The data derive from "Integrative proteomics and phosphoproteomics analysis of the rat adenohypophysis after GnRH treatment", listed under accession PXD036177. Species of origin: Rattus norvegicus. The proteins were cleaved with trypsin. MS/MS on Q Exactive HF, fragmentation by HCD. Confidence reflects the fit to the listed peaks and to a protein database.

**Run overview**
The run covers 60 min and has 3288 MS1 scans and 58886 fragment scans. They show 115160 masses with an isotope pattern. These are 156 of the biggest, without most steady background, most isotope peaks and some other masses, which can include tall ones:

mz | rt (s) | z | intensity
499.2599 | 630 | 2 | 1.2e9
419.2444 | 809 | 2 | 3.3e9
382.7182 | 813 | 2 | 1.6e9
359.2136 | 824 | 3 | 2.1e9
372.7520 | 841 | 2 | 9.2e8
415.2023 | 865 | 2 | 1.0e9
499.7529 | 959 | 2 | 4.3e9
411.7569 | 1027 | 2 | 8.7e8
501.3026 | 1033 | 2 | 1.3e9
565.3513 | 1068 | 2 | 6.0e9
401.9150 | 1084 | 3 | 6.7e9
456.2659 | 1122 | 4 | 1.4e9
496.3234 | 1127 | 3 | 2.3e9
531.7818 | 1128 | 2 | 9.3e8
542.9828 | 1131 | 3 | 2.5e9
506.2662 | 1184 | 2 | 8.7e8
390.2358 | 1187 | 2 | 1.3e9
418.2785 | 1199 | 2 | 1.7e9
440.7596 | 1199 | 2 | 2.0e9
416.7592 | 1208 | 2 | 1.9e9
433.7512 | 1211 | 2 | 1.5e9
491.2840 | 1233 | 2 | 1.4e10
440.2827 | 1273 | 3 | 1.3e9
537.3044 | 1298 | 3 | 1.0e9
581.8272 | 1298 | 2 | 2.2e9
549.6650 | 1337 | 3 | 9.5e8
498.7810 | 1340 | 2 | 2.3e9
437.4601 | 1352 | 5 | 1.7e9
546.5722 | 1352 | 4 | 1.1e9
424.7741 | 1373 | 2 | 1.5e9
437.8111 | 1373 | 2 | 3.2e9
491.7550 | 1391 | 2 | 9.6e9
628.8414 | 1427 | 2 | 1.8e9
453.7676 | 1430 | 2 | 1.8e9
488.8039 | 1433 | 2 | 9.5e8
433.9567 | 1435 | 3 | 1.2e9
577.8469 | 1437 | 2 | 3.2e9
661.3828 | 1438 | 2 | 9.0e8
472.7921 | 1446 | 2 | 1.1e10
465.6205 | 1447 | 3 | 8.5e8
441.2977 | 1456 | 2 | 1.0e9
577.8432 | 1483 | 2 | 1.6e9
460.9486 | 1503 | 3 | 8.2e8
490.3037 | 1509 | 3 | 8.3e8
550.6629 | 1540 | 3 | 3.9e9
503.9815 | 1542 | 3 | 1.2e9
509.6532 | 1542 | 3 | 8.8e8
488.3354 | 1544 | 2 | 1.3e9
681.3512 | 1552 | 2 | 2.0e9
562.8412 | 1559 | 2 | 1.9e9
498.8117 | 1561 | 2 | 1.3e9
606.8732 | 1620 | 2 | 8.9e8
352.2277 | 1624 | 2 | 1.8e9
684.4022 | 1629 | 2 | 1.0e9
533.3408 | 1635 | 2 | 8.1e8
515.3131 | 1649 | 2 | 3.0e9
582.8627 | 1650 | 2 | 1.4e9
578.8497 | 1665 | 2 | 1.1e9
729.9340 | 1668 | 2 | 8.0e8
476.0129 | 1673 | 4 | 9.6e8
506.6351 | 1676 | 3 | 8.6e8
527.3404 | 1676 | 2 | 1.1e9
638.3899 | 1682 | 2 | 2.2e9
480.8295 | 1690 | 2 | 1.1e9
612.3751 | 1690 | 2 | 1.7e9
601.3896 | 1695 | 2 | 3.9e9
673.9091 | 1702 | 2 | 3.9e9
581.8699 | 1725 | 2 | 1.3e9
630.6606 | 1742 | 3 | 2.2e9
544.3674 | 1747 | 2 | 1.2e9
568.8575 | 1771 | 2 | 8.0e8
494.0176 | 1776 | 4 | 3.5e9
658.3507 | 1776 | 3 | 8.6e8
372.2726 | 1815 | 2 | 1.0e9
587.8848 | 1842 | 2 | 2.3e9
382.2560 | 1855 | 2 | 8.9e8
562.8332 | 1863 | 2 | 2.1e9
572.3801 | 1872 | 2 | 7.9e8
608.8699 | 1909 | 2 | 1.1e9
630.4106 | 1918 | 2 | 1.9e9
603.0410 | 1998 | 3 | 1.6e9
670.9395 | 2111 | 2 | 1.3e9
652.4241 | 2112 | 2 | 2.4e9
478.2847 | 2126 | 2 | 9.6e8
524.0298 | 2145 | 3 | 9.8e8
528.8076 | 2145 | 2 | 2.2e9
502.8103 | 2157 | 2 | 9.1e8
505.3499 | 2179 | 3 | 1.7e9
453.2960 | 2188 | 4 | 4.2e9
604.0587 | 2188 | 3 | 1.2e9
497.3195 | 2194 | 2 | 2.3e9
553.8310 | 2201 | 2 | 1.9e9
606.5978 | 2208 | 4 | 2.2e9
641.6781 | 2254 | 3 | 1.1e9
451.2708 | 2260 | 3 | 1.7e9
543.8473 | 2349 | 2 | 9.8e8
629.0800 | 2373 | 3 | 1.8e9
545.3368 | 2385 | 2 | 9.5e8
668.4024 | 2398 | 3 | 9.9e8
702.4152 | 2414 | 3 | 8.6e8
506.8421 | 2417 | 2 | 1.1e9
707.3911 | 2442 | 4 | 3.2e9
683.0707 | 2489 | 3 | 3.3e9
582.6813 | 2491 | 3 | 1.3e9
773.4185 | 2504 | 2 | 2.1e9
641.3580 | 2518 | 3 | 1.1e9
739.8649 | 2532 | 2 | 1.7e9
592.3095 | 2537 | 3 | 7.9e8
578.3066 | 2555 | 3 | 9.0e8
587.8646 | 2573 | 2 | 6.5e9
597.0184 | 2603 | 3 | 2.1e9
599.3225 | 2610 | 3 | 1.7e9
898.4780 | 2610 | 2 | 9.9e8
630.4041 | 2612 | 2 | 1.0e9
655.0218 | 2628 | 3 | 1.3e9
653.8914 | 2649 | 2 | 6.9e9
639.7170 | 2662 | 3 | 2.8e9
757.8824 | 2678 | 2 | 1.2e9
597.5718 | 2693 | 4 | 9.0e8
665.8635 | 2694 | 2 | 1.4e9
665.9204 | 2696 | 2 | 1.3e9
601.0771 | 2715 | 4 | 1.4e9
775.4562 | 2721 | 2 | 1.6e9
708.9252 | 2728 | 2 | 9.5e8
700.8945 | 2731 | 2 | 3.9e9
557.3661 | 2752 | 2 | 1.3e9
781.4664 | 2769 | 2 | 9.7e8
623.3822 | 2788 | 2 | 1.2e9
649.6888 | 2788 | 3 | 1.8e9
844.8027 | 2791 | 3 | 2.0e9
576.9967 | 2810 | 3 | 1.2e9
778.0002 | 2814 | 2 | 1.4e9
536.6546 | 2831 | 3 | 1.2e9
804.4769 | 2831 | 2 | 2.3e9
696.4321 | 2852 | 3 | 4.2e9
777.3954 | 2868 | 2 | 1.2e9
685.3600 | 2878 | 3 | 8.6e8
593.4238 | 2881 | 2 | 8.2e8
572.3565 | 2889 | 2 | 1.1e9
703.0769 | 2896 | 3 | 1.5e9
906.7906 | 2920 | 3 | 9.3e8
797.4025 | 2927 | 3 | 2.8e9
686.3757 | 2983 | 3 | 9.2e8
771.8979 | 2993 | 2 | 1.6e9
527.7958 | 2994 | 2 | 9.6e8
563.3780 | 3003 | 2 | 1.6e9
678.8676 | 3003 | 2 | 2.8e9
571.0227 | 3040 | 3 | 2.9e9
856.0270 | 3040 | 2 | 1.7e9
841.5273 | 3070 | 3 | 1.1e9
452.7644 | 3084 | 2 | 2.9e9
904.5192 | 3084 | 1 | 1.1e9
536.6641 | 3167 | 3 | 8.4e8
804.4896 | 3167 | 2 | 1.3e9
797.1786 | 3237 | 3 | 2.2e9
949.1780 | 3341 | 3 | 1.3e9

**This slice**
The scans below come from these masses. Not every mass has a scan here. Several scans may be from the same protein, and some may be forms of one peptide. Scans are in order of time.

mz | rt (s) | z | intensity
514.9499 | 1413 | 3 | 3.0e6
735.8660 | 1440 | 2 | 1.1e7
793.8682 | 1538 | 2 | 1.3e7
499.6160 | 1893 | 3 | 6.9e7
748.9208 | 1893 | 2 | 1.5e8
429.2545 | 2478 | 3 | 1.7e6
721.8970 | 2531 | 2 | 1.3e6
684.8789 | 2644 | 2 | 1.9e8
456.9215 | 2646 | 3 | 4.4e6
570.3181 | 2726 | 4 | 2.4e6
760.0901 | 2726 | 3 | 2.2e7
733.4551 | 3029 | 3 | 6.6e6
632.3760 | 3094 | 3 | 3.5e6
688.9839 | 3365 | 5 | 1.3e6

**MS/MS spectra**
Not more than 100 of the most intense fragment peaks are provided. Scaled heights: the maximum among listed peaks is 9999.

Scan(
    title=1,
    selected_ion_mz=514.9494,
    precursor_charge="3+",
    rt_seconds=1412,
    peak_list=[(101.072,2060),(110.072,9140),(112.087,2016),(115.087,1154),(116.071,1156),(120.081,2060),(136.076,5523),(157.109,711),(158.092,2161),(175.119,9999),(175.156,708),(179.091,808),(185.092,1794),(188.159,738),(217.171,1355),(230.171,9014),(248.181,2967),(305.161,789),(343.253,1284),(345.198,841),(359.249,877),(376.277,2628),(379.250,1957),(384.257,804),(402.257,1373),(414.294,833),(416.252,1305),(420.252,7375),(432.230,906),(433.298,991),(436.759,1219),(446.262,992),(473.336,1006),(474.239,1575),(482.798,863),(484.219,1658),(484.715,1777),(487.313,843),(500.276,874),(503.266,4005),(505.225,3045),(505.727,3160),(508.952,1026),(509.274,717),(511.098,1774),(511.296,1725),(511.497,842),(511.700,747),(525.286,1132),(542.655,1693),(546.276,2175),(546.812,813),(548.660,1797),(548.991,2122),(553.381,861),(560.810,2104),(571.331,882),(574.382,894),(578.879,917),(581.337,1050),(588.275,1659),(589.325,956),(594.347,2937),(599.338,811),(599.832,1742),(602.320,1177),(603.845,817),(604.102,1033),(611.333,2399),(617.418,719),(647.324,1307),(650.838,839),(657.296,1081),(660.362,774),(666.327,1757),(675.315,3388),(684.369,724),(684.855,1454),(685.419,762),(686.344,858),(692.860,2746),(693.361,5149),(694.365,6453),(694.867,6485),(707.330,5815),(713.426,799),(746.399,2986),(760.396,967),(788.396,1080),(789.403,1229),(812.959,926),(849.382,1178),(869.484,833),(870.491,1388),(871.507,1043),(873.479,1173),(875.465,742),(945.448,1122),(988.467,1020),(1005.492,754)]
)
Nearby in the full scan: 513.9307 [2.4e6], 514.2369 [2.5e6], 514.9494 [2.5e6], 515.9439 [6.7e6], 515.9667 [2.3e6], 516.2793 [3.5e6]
Labelled peaks: 175.119 = y1; 599.832 = y8^2+; 345.198 = b1; 416.252 = b3^2+; 525.286 = b5^2+; 560.810 = b6^2+; 611.333 = b7^2+; 157.109 = y1-H2O; 158.092 = y1-NH3; 305.161 = y2-NH3; 685.419 = b2-NH3; 602.320 = b7-H2O^2+; 508.952 = prec-H2O^3+; 509.274 = prec-NH3^3+; 112.087 = imm(R-NH3); 120.081 = imm(F); 230.171 = whole tag
Proposed sequence: [TMT6plex]-DK[TMT6plex]EMSATFR
Match confidence: 95%
Runners-up: none close
Source protein: Lysophosphatidic acid receptor 1 (Lpar1, P61794)

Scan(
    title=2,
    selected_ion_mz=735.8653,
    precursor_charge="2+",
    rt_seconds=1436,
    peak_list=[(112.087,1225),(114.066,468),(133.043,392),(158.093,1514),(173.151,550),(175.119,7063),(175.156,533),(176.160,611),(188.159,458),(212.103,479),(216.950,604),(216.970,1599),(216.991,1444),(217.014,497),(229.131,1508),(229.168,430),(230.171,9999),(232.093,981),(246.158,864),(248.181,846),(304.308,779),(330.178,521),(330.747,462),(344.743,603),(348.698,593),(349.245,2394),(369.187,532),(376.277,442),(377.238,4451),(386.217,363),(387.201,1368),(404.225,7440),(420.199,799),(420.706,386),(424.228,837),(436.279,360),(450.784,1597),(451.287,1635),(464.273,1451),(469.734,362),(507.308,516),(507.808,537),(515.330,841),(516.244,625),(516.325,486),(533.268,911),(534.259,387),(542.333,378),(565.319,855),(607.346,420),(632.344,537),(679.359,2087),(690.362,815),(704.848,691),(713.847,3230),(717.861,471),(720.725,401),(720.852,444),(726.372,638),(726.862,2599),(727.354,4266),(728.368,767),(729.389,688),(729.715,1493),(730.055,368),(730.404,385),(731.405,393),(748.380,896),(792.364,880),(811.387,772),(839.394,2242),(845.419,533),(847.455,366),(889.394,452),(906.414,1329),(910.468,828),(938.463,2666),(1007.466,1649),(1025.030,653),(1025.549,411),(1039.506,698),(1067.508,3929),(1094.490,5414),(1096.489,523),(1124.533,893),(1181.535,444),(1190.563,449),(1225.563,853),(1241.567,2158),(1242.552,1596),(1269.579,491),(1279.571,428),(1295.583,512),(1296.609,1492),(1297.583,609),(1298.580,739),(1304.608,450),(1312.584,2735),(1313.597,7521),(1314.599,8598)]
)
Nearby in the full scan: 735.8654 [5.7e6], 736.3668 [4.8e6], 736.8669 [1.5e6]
Labelled peaks: 175.119 = y1; 246.158 = y2; 404.225 = y4; 533.268 = y5; 632.344 = y6; 792.364 = y7; 906.414 = y8; 1007.466 = y9; 1094.490 = y10; 377.238 = b1; 464.273 = b2; 565.319 = b3; 679.359 = b4; 839.394 = b5; 938.463 = b6; 1067.508 = b7; 1124.533 = b8; 1225.563 = b9; 1296.609 = b10; 158.093 = y1-NH3; 229.131 = y2-NH3; 330.178 = y3-NH3; 386.217 = y4-H2O; 387.201 = y4-NH3; 516.244 = y5-NH3; 889.394 = y8-NH3; 1279.571 = b10-NH3; 349.245 = a1; 436.279 = a2; 910.468 = a6; 1039.506 = a7; 726.862 = prec-H2O^2+; 727.354 = prec-NH3^2+; 112.087 = imm(R-NH3); 133.043 = imm(C(cam)); 230.171 = whole tag
Proposed sequence: [TMT6plex]-FSTNC[Carbamidomethyl]VEGTAR
Match confidence: 99%
Runners-up: none close
Source protein: Sodium/potassium-transporting ATPase subunit alpha-1 (Atp1a1, P06685) (or a close relative)

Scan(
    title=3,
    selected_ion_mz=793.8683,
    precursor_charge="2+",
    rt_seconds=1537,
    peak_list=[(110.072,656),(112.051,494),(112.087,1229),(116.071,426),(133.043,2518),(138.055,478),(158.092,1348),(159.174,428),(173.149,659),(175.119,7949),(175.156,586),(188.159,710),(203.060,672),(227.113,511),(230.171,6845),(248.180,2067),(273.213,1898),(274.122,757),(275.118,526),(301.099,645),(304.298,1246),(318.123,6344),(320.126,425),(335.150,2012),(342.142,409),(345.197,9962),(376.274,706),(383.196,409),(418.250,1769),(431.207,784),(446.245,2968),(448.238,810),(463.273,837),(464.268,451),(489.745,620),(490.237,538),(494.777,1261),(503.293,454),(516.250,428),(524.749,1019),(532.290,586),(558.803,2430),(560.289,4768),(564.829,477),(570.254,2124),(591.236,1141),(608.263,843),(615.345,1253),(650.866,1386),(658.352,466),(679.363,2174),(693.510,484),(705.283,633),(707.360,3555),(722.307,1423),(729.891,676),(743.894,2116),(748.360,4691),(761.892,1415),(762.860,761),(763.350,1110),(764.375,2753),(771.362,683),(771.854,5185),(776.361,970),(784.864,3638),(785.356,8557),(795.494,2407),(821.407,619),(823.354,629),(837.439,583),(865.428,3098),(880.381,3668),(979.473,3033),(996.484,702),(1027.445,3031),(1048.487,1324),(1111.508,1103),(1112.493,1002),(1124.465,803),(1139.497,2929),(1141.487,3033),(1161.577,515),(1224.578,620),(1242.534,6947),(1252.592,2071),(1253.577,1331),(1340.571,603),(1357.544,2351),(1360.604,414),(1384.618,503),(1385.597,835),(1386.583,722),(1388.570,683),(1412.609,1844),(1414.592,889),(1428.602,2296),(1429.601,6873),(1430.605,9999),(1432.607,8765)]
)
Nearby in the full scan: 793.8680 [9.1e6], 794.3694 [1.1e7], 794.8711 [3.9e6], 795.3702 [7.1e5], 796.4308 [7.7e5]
Labelled peaks: 175.119 = y1; 335.150 = y2; 448.238 = y3; 608.263 = y4; 722.307 = y5; 823.354 = y6; 880.381 = y7; 1027.445 = y8; 1141.487 = y9; 1242.534 = y10; 345.197 = b1; 446.245 = b2; 560.289 = b3; 707.360 = b4; 764.375 = b5; 865.428 = b6; 979.473 = b7; 1139.497 = b8; 1252.592 = b9; 1412.609 = b10; 158.092 = y1-NH3; 318.123 = y2-NH3; 431.207 = y3-NH3; 591.236 = y4-NH3; 705.283 = y5-NH3; 1124.465 = y9-NH3; 418.250 = a2; 532.290 = a3; 679.363 = a4; 1111.508 = a8; 1384.618 = a10; 784.864 = prec-H2O^2+; 785.356 = prec-NH3^2+; 274.122 = int C[Carbamidomethyl]I; 112.087 = imm(R-NH3); 133.043 = imm(C(cam)); 230.171 = whole tag
Proposed sequence: [TMT6plex]-DTNFGTNC[Carbamidomethyl]IC[Carbamidomethyl]R
Match confidence: 99%
Runners-up: none close
Source protein: Protein BUD31 homolog (Bud31, O70454)

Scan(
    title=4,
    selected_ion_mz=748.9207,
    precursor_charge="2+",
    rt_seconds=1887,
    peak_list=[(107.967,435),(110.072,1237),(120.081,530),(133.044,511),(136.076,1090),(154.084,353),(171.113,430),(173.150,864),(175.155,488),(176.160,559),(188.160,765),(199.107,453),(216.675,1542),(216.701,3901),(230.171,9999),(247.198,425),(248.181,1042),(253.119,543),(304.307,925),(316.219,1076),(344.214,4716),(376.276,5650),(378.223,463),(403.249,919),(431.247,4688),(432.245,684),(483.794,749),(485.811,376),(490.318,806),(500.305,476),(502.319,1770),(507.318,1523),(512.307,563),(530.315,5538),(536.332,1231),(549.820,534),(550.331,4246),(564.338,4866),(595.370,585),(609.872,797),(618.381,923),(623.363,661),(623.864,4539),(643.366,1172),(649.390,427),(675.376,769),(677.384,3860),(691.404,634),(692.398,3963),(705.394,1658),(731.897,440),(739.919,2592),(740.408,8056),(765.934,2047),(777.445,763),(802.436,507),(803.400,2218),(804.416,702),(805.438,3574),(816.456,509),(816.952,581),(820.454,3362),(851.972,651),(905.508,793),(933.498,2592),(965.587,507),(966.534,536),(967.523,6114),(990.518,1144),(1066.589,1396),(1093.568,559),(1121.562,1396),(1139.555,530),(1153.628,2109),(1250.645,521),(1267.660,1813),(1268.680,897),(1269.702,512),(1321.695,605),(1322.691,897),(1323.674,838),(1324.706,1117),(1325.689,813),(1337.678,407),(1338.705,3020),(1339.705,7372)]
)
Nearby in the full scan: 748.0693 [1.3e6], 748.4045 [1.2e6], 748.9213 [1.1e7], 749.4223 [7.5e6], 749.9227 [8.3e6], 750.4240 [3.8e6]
Labelled peaks: 376.276 = y1; 507.318 = y2; 564.338 = y3; 692.398 = y4; 820.454 = y5; 967.523 = y6; 1066.589 = y7; 1153.628 = y8; 344.214 = b1; 431.247 = b2; 530.315 = b3; 677.384 = b4; 805.438 = b5; 933.498 = b6; 990.518 = b7; 1121.562 = b8; 675.376 = y4-NH3; 512.307 = b3-H2O; 316.219 = a1; 403.249 = a2; 502.319 = a3; 649.390 = a4; 777.445 = a5; 905.508 = a6; 1093.568 = a8; 739.919 = prec-H2O^2+; 740.408 = prec-NH3^2+; 120.081 = imm(F); 230.171 = whole tag
Proposed sequence: [TMT6plex]-NSVFQQGMK[TMT6plex]
Match confidence: 99%
Runners-up: none close
Source protein: Sodium/potassium-transporting ATPase subunit alpha-1 (Atp1a1, P06685) (or a close relative)

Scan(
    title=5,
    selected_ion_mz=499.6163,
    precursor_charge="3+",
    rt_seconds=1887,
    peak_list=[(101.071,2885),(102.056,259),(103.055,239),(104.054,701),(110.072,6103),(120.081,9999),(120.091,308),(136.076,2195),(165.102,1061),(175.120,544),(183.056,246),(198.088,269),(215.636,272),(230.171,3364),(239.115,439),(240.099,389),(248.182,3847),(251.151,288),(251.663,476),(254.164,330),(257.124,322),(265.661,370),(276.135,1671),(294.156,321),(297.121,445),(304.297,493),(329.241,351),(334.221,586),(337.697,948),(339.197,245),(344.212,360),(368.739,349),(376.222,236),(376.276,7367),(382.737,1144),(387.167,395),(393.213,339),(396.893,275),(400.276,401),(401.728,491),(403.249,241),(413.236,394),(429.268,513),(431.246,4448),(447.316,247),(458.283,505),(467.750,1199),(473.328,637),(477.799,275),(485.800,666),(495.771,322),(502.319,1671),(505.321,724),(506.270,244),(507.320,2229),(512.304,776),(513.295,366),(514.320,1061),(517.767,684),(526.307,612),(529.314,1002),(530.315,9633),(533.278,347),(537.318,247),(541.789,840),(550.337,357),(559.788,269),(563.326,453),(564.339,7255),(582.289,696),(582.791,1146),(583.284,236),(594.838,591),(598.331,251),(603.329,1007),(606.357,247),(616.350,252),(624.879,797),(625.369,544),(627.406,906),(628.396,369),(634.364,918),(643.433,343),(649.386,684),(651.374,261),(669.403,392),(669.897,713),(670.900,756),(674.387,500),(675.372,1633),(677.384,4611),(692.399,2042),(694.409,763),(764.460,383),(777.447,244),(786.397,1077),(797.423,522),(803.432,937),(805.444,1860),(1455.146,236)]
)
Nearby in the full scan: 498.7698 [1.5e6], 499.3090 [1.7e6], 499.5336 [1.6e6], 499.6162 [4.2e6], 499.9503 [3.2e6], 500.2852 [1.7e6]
Same neutral mass as scan 4, in a different charge state and at about the same time. Shared peaks include that scan's b2, b3, b4, b5, y1, y2, y3 and y4.
Labelled peaks: 376.276 = y1; 507.320 = y2; 254.164 = y2^2+; 564.339 = y3; 692.399 = y4; 344.212 = b1; 431.246 = b2; 530.315 = b3; 677.384 = b4; 805.444 = b5; 674.387 = y4-H2O; 675.372 = y4-NH3; 803.432 = y5-NH3; 413.236 = b2-H2O; 512.304 = b3-H2O; 403.249 = a2; 502.319 = a3; 649.386 = a4; 777.447 = a5; 257.124 = int QQ; 276.135 = int FQ; 101.071 = imm(Q); 104.054 = imm(M); 120.081 = imm(F); 230.171 = whole tag
Proposed sequence: [TMT6plex]-NSVFQQGMK[TMT6plex]
Match confidence: 99%
Runners-up: none close
Source protein: Sodium/potassium-transporting ATPase subunit alpha-1 (Atp1a1, P06685) (or a close relative)

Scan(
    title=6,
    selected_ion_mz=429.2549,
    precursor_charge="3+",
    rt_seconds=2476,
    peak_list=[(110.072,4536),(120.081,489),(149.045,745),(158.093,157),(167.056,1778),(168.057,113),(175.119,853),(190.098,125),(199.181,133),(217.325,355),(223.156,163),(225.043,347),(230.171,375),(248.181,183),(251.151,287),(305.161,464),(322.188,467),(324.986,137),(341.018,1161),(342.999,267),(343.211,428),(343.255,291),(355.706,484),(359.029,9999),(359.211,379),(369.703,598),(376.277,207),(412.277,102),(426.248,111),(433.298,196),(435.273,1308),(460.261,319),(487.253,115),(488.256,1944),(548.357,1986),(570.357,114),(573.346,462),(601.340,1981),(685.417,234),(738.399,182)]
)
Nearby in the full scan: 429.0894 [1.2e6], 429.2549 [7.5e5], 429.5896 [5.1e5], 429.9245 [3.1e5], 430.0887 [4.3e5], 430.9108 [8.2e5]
Labelled peaks: 175.119 = y1; 322.188 = y2; 435.273 = y3; 548.357 = y4; 685.417 = y5; 343.211 = y5^2+; 359.211 = b1; 488.256 = b2; 601.340 = b3; 738.399 = b4; 369.703 = b4^2+; 426.248 = b5^2+; 158.093 = y1-NH3; 305.161 = y2-NH3; 460.261 = a2; 573.346 = a3; 223.156 = int LH-CO; 251.151 = int LH; 110.072 = imm(H); 120.081 = imm(F); 230.171 = whole tag
Proposed sequence: [TMT6plex]-EELHLIFR
Match confidence: 99%
Runners-up: none close
Source protein: Cyclin-dependent kinase 18 (Cdk18, O35832)

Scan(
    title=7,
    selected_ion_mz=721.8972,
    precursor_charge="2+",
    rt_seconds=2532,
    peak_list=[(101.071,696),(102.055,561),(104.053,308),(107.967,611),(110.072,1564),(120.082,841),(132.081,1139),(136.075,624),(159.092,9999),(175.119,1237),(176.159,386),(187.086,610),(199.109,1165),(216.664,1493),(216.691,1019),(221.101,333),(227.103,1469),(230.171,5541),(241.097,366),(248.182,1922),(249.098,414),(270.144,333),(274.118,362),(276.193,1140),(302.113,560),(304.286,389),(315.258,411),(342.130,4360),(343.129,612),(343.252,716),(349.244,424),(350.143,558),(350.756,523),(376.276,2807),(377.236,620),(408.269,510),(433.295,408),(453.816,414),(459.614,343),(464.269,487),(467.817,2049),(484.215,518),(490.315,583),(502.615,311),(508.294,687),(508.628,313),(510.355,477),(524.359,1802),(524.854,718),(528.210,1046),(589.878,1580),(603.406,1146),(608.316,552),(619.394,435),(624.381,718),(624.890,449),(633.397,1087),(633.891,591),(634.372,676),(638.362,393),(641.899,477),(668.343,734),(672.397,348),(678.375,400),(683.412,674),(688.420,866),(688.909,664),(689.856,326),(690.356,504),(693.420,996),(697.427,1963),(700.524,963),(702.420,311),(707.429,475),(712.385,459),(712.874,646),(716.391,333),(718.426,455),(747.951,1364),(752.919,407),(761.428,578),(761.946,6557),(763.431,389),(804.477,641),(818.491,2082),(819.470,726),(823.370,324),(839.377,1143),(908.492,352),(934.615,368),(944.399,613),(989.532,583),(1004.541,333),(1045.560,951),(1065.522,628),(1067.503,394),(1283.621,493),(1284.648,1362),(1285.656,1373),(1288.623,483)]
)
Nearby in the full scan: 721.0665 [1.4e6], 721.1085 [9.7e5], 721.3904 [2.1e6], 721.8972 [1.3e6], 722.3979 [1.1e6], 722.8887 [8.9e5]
Labelled peaks: 376.276 = y1; 490.315 = y2; 603.406 = y3; 718.426 = y4; 377.236 = b1; 464.269 = b2; 839.377 = b5; 349.244 = a1; 712.385 = prec-H2O^2+; 712.874 = prec-NH3^2+; 102.055 = imm(E); 104.053 = imm(M); 120.082 = imm(F); 230.171 = whole tag
Proposed sequence: [TMT6plex]-FSMEDLNK[TMT6plex] as its M+1 isotope
Match confidence: 80%
Runners-up: something else (prob. 20%)
Source protein: Cyclin-dependent kinase 18 (Cdk18, O35832), if the peptide is right

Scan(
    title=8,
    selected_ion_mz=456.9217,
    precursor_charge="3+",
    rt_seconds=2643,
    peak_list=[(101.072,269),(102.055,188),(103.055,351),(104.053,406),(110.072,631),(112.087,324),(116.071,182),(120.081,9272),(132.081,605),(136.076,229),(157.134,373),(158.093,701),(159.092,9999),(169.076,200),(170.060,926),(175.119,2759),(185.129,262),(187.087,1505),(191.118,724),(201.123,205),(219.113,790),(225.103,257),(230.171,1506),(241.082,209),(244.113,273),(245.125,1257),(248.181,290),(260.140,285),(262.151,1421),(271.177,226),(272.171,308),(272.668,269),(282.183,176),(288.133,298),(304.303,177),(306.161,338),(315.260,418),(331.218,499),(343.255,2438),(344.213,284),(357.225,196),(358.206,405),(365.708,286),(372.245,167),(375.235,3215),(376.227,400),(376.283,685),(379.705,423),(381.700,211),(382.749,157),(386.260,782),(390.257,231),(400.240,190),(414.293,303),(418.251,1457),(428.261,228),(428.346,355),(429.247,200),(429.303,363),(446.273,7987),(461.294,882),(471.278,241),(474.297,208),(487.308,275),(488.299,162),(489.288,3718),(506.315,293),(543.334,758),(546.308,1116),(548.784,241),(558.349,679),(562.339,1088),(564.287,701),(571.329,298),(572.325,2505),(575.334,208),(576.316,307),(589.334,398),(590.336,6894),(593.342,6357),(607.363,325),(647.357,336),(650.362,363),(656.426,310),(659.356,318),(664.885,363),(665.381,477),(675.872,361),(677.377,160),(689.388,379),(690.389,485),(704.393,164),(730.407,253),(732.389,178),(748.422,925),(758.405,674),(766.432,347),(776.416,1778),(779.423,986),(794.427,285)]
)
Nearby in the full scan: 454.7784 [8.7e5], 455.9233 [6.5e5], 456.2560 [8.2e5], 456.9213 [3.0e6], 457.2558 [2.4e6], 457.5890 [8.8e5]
Labelled peaks: 175.119 = y1; 262.151 = y2; 375.235 = y3; 446.273 = y4; 593.342 = y5; 779.423 = y6; 331.218 = b1; 418.251 = b2; 489.288 = b3; 590.336 = b4; 776.416 = b5; 158.093 = y1-NH3; 245.125 = y2-NH3; 357.225 = y3-H2O; 358.206 = y3-NH3; 428.261 = y4-H2O; 429.247 = y4-NH3; 575.334 = y5-H2O; 576.316 = y5-NH3; 381.700 = y6-NH3^2+; 400.240 = b2-H2O; 471.278 = b3-H2O; 572.325 = b4-H2O; 758.405 = b5-H2O; 390.257 = a2; 461.294 = a3; 562.339 = a4; 748.422 = a5; 157.134 = int AL-CO; 185.129 = int AL; 191.118 = int FA-CO; 201.123 = int LS; 219.113 = int FA; 260.140 = int TW-CO; 288.133 = int TW; 112.087 = imm(R-NH3); 120.081 = imm(F); 159.092 = imm(W); 230.171 = whole tag
Proposed sequence: [TMT6plex]-TSATWFALSR
Match confidence: 99%
Runners-up: none close
Source protein: Sodium/potassium-transporting ATPase subunit alpha-1 (Atp1a1, P06685)
Probably co-isolated: [TMT6plex]-LGSAMIGGFAGR [z=3] - 487.308 = b3; 558.349 = b4; 564.287 = y6; 677.377 = y7; 689.388 = b5

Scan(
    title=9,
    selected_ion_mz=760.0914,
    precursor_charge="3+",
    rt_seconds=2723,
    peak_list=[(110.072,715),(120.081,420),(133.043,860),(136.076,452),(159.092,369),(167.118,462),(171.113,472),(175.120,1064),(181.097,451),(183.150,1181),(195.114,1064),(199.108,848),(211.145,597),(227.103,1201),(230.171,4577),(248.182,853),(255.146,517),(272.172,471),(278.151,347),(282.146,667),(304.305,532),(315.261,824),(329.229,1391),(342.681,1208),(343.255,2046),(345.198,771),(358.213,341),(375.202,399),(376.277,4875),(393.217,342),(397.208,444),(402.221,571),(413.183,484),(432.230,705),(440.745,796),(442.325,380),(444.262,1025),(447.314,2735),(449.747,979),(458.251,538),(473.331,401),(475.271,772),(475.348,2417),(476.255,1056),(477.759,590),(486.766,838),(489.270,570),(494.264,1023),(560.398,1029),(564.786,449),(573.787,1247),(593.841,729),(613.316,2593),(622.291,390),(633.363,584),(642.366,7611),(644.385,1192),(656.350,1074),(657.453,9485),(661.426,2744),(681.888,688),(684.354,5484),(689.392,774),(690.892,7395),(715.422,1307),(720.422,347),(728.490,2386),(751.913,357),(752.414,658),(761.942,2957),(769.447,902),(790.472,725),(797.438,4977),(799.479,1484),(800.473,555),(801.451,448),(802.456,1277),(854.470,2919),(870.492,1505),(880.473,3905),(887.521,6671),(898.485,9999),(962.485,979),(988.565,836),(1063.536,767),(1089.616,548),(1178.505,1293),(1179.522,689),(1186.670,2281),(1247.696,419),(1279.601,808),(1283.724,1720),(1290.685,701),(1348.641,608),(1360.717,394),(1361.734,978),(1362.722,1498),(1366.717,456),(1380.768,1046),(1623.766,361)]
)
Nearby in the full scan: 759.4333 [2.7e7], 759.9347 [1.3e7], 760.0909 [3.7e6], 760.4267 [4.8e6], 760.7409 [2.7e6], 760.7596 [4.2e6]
Labelled peaks: 376.277 = y1; 475.348 = y2; 661.426 = y3; 790.472 = y4; 887.521 = y5; 444.262 = y5^2+; 988.565 = y6; 1089.616 = y7; 1186.670 = y8; 593.841 = y8^2+; 1283.724 = y9; 642.366 = y9^2+; 1380.768 = y10; 690.892 = y10^2+; 345.198 = b1; 402.221 = b2; 613.316 = b4; 684.354 = b5; 797.438 = b6; 898.485 = b7; 1290.685 = b11; 870.492 = y5-NH3; 633.363 = y9-H2O^2+; 681.888 = y10-H2O^2+; 880.473 = b7-H2O; 769.447 = a6; 167.118 = int PP-CO; 171.113 = int TP-CO; 181.097 = int TP-H2O; 195.114 = int PP; 199.108 = int TP; 227.103 = int PE; 393.217 = int TPPP; 397.208 = int PPTT; 413.183 = int PEW; 494.264 = int PPPTT; 159.092 = imm(W); 230.171 = whole tag
Proposed sequence: [TMT6plex]-DGPNALTPPPTTPEWVK[TMT6plex]
Match confidence: 99%
Runners-up: none close
Source protein: Sodium/potassium-transporting ATPase subunit alpha-1 (Atp1a1, P06685) (or a close relative)

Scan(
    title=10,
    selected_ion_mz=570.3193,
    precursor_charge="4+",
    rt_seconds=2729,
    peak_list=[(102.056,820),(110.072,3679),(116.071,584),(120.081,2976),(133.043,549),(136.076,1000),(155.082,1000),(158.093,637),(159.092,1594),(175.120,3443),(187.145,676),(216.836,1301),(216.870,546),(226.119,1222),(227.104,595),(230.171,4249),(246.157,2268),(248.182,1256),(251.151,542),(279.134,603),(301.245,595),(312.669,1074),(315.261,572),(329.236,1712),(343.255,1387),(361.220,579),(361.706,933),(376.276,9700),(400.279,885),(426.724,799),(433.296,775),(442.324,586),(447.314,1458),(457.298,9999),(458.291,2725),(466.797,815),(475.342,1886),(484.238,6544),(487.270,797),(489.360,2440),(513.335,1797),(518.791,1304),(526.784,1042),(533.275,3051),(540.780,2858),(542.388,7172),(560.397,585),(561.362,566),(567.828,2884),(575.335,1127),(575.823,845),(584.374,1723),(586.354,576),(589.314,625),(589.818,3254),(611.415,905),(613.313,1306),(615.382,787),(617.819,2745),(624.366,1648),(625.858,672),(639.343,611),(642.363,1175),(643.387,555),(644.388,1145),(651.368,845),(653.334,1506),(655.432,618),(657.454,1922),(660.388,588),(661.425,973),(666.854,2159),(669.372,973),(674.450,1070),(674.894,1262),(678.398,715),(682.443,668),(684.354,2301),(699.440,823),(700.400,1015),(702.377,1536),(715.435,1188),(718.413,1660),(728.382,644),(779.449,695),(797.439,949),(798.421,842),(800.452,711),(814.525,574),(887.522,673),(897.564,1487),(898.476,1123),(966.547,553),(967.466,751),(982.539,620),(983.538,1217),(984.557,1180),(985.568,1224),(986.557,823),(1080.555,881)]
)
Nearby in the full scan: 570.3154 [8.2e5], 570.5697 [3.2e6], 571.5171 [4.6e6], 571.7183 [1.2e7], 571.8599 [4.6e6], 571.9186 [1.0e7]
Same neutral mass as scan 9, in a different charge state and at about the same time. The peaks in common include scan 9's b5, b6, b7, y1, y2, y3, y5 and y9^2+.
Labelled peaks: 376.276 = y1; 475.342 = y2; 661.425 = y3; 887.522 = y5; 642.363 = y9^2+; 613.313 = b4; 684.354 = b5; 797.439 = b6; 898.476 = b7; 644.388 = y3-NH3; 102.056 = imm(E); 159.092 = imm(W); 230.171 = whole tag
Proposed sequence: [TMT6plex]-DGPNALTPPPTTPEWVK[TMT6plex]
Match confidence: 90%
Runners-up: none close
Source protein: Sodium/potassium-transporting ATPase subunit alpha-1 (Atp1a1, P06685) (or a close relative)

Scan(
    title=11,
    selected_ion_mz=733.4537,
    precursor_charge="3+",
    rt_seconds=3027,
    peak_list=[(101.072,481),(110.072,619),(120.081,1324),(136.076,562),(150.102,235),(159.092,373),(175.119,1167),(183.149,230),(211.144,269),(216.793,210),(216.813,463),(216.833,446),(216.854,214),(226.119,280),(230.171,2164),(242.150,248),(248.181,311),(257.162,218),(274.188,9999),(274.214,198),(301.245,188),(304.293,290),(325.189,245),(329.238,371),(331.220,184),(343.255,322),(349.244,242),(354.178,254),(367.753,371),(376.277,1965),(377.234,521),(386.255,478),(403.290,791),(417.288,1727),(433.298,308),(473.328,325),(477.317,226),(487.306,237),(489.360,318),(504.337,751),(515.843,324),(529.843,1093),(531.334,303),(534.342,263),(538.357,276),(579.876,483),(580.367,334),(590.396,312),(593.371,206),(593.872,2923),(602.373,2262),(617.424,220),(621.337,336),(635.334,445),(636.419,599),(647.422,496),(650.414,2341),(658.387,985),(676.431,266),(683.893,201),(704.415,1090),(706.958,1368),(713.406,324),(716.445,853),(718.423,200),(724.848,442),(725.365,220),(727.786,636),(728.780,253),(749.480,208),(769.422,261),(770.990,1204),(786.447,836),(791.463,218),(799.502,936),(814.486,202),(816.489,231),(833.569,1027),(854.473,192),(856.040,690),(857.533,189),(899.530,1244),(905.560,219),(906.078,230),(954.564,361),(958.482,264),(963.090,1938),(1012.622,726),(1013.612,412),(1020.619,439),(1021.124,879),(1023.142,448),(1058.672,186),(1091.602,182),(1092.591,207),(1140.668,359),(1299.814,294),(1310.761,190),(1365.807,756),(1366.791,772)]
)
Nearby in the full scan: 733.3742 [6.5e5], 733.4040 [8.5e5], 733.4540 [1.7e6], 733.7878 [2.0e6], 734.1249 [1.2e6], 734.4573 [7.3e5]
Labelled peaks: 175.119 = y1; 274.188 = y2; 658.387 = y6; 786.447 = y7; 899.530 = y8; 1012.622 = y9; 1140.668 = y10; 1365.807 = y12; 377.234 = b1; 367.753 = b2^2+; 833.569 = b3; 417.288 = b3^2+; 1058.672 = b5; 529.843 = b5^2+; 593.872 = b6^2+; 1299.814 = b7; 650.414 = b7^2+; 706.958 = b8^2+; 770.990 = b9^2+; 799.502 = b10^2+; 856.040 = b11^2+; 905.560 = b12^2+; 963.090 = b13^2+; 257.162 = y2-NH3; 769.422 = y7-NH3; 954.564 = b13-NH3^2+; 349.244 = a1; 727.786 = prec-NH3^3+; 226.119 = int PQ; 242.150 = int QI; 325.189 = int VPQ; 354.178 = int PQQ; 101.072 = imm(Q); 120.081 = imm(F); 230.171 = whole tag
Proposed sequence: [TMT6plex]-FK[TMT6plex]VPQQILQGLVDVR
Match confidence: 99%
Runners-up: none close
Source protein: Monoacylglycerol lipase ABHD6 (Abhd6, Q5XI64)

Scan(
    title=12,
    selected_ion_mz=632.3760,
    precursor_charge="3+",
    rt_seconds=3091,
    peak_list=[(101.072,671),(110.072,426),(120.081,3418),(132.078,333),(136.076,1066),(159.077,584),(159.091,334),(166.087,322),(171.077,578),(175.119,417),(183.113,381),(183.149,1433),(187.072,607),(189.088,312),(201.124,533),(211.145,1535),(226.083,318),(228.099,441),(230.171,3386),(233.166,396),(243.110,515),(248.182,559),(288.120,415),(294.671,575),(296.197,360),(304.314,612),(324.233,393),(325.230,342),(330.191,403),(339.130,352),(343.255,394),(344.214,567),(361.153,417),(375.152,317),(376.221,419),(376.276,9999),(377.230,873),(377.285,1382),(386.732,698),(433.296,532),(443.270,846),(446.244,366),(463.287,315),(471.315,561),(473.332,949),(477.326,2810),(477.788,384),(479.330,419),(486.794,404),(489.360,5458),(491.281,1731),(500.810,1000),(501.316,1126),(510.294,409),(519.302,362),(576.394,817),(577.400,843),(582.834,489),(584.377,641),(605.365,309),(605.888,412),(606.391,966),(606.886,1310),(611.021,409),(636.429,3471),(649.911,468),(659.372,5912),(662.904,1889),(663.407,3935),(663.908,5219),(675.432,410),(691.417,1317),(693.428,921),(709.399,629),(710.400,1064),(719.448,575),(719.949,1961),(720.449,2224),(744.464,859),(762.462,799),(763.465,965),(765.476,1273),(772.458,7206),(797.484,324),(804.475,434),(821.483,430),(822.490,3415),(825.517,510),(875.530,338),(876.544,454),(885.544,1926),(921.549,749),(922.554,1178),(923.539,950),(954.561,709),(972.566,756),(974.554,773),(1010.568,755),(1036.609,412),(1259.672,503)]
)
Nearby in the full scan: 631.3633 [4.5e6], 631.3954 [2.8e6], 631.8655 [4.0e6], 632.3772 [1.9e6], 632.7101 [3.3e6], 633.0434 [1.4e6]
Labelled peaks: 376.276 = y1; 489.360 = y2; 636.429 = y3; 765.476 = y4; 822.490 = y5; 923.539 = y6; 1010.568 = y7; 344.214 = b1; 491.281 = b2; 659.372 = b4; 772.458 = b5; 885.544 = b6; 972.566 = b7; 1259.672 = b10; 804.475 = y5-H2O; 954.561 = b7-H2O; 463.287 = a2; 744.464 = a5; 159.077 = int TG; 171.077 = int ST-H2O; 183.113 = int LS-H2O; 187.072 = int GE; 189.088 = int ST; 201.124 = int LS; 288.120 = int TGE; 375.152 = int STGE; 120.081 = imm(F); 230.171 = whole tag
Proposed sequence: [TMT6plex]-NFPALLSTGEFLK[TMT6plex]
Match confidence: 99%
Runners-up: none close
Source protein: Kelch-like 9 (Drosophila) (Klhl9, B5DEL5)

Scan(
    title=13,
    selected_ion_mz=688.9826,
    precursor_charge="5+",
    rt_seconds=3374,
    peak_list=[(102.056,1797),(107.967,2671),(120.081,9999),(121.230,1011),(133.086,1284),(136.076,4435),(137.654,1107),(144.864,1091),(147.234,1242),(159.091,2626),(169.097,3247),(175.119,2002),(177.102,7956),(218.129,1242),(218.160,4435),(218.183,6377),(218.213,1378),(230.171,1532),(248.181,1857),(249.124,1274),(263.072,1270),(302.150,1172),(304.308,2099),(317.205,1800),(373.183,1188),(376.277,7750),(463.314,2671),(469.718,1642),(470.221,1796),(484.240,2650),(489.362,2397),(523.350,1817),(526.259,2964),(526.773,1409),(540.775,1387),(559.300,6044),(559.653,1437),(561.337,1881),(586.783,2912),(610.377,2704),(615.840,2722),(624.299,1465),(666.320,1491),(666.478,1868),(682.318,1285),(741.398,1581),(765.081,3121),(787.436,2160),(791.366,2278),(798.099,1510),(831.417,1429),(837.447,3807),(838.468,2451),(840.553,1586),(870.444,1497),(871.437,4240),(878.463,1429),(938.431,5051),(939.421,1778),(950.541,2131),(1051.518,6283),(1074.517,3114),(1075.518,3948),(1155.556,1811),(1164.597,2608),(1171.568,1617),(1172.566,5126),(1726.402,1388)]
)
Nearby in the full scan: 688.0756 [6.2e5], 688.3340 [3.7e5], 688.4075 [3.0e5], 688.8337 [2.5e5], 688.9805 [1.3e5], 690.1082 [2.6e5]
Labelled peaks: -
Proposed sequence: unassigned

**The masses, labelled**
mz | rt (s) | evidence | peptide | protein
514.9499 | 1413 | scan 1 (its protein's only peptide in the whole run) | [TMT6plex]-DK[TMT6plex]EMSATFR | Lpar1 (rests on one peptide)
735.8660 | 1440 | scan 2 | [TMT6plex]-FSTNC[Carbamidomethyl]VEGTAR | Atp1a1 (or a close relative)
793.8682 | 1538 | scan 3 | [TMT6plex]-DTNFGTNC[Carbamidomethyl]IC[Carbamidomethyl]R | Bud31
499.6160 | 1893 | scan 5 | [TMT6plex]-NSVFQQGMK[TMT6plex] | Atp1a1 (or a close relative)
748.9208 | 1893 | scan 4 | [TMT6plex]-NSVFQQGMK[TMT6plex] | Atp1a1 (or a close relative)
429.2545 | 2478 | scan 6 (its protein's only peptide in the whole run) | [TMT6plex]-EELHLIFR | Cdk18 (rests on one peptide)
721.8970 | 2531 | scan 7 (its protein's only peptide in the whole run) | [TMT6plex]-FSMEDLNK[TMT6plex] as its M+1 isotope (uncertain) | Cdk18, if the peptide is right (rests on one peptide)
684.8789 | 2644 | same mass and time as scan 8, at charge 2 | [TMT6plex]-TSATWFALSR | Atp1a1
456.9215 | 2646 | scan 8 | [TMT6plex]-TSATWFALSR | Atp1a1
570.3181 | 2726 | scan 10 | [TMT6plex]-DGPNALTPPPTTPEWVK[TMT6plex] | Atp1a1 (or a close relative)
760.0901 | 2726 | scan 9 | [TMT6plex]-DGPNALTPPPTTPEWVK[TMT6plex] | Atp1a1 (or a close relative)
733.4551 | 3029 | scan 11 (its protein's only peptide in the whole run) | [TMT6plex]-FK[TMT6plex]VPQQILQGLVDVR | Abhd6 (rests on one peptide)
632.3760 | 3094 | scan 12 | [TMT6plex]-NFPALLSTGEFLK[TMT6plex] | Klhl9
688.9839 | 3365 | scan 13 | not assigned | -

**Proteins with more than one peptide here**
- Scans 2, 4, 5, 8, 9 and 10: 4 peptides of Sodium/potassium-transporting ATPase subunit alpha-1 (Atp1a1, P06685). These scans cover residues 75-91, 245-255, 414-423 and 942-950 of its 1023 residues. 3 of the peptides could also come from a close relative.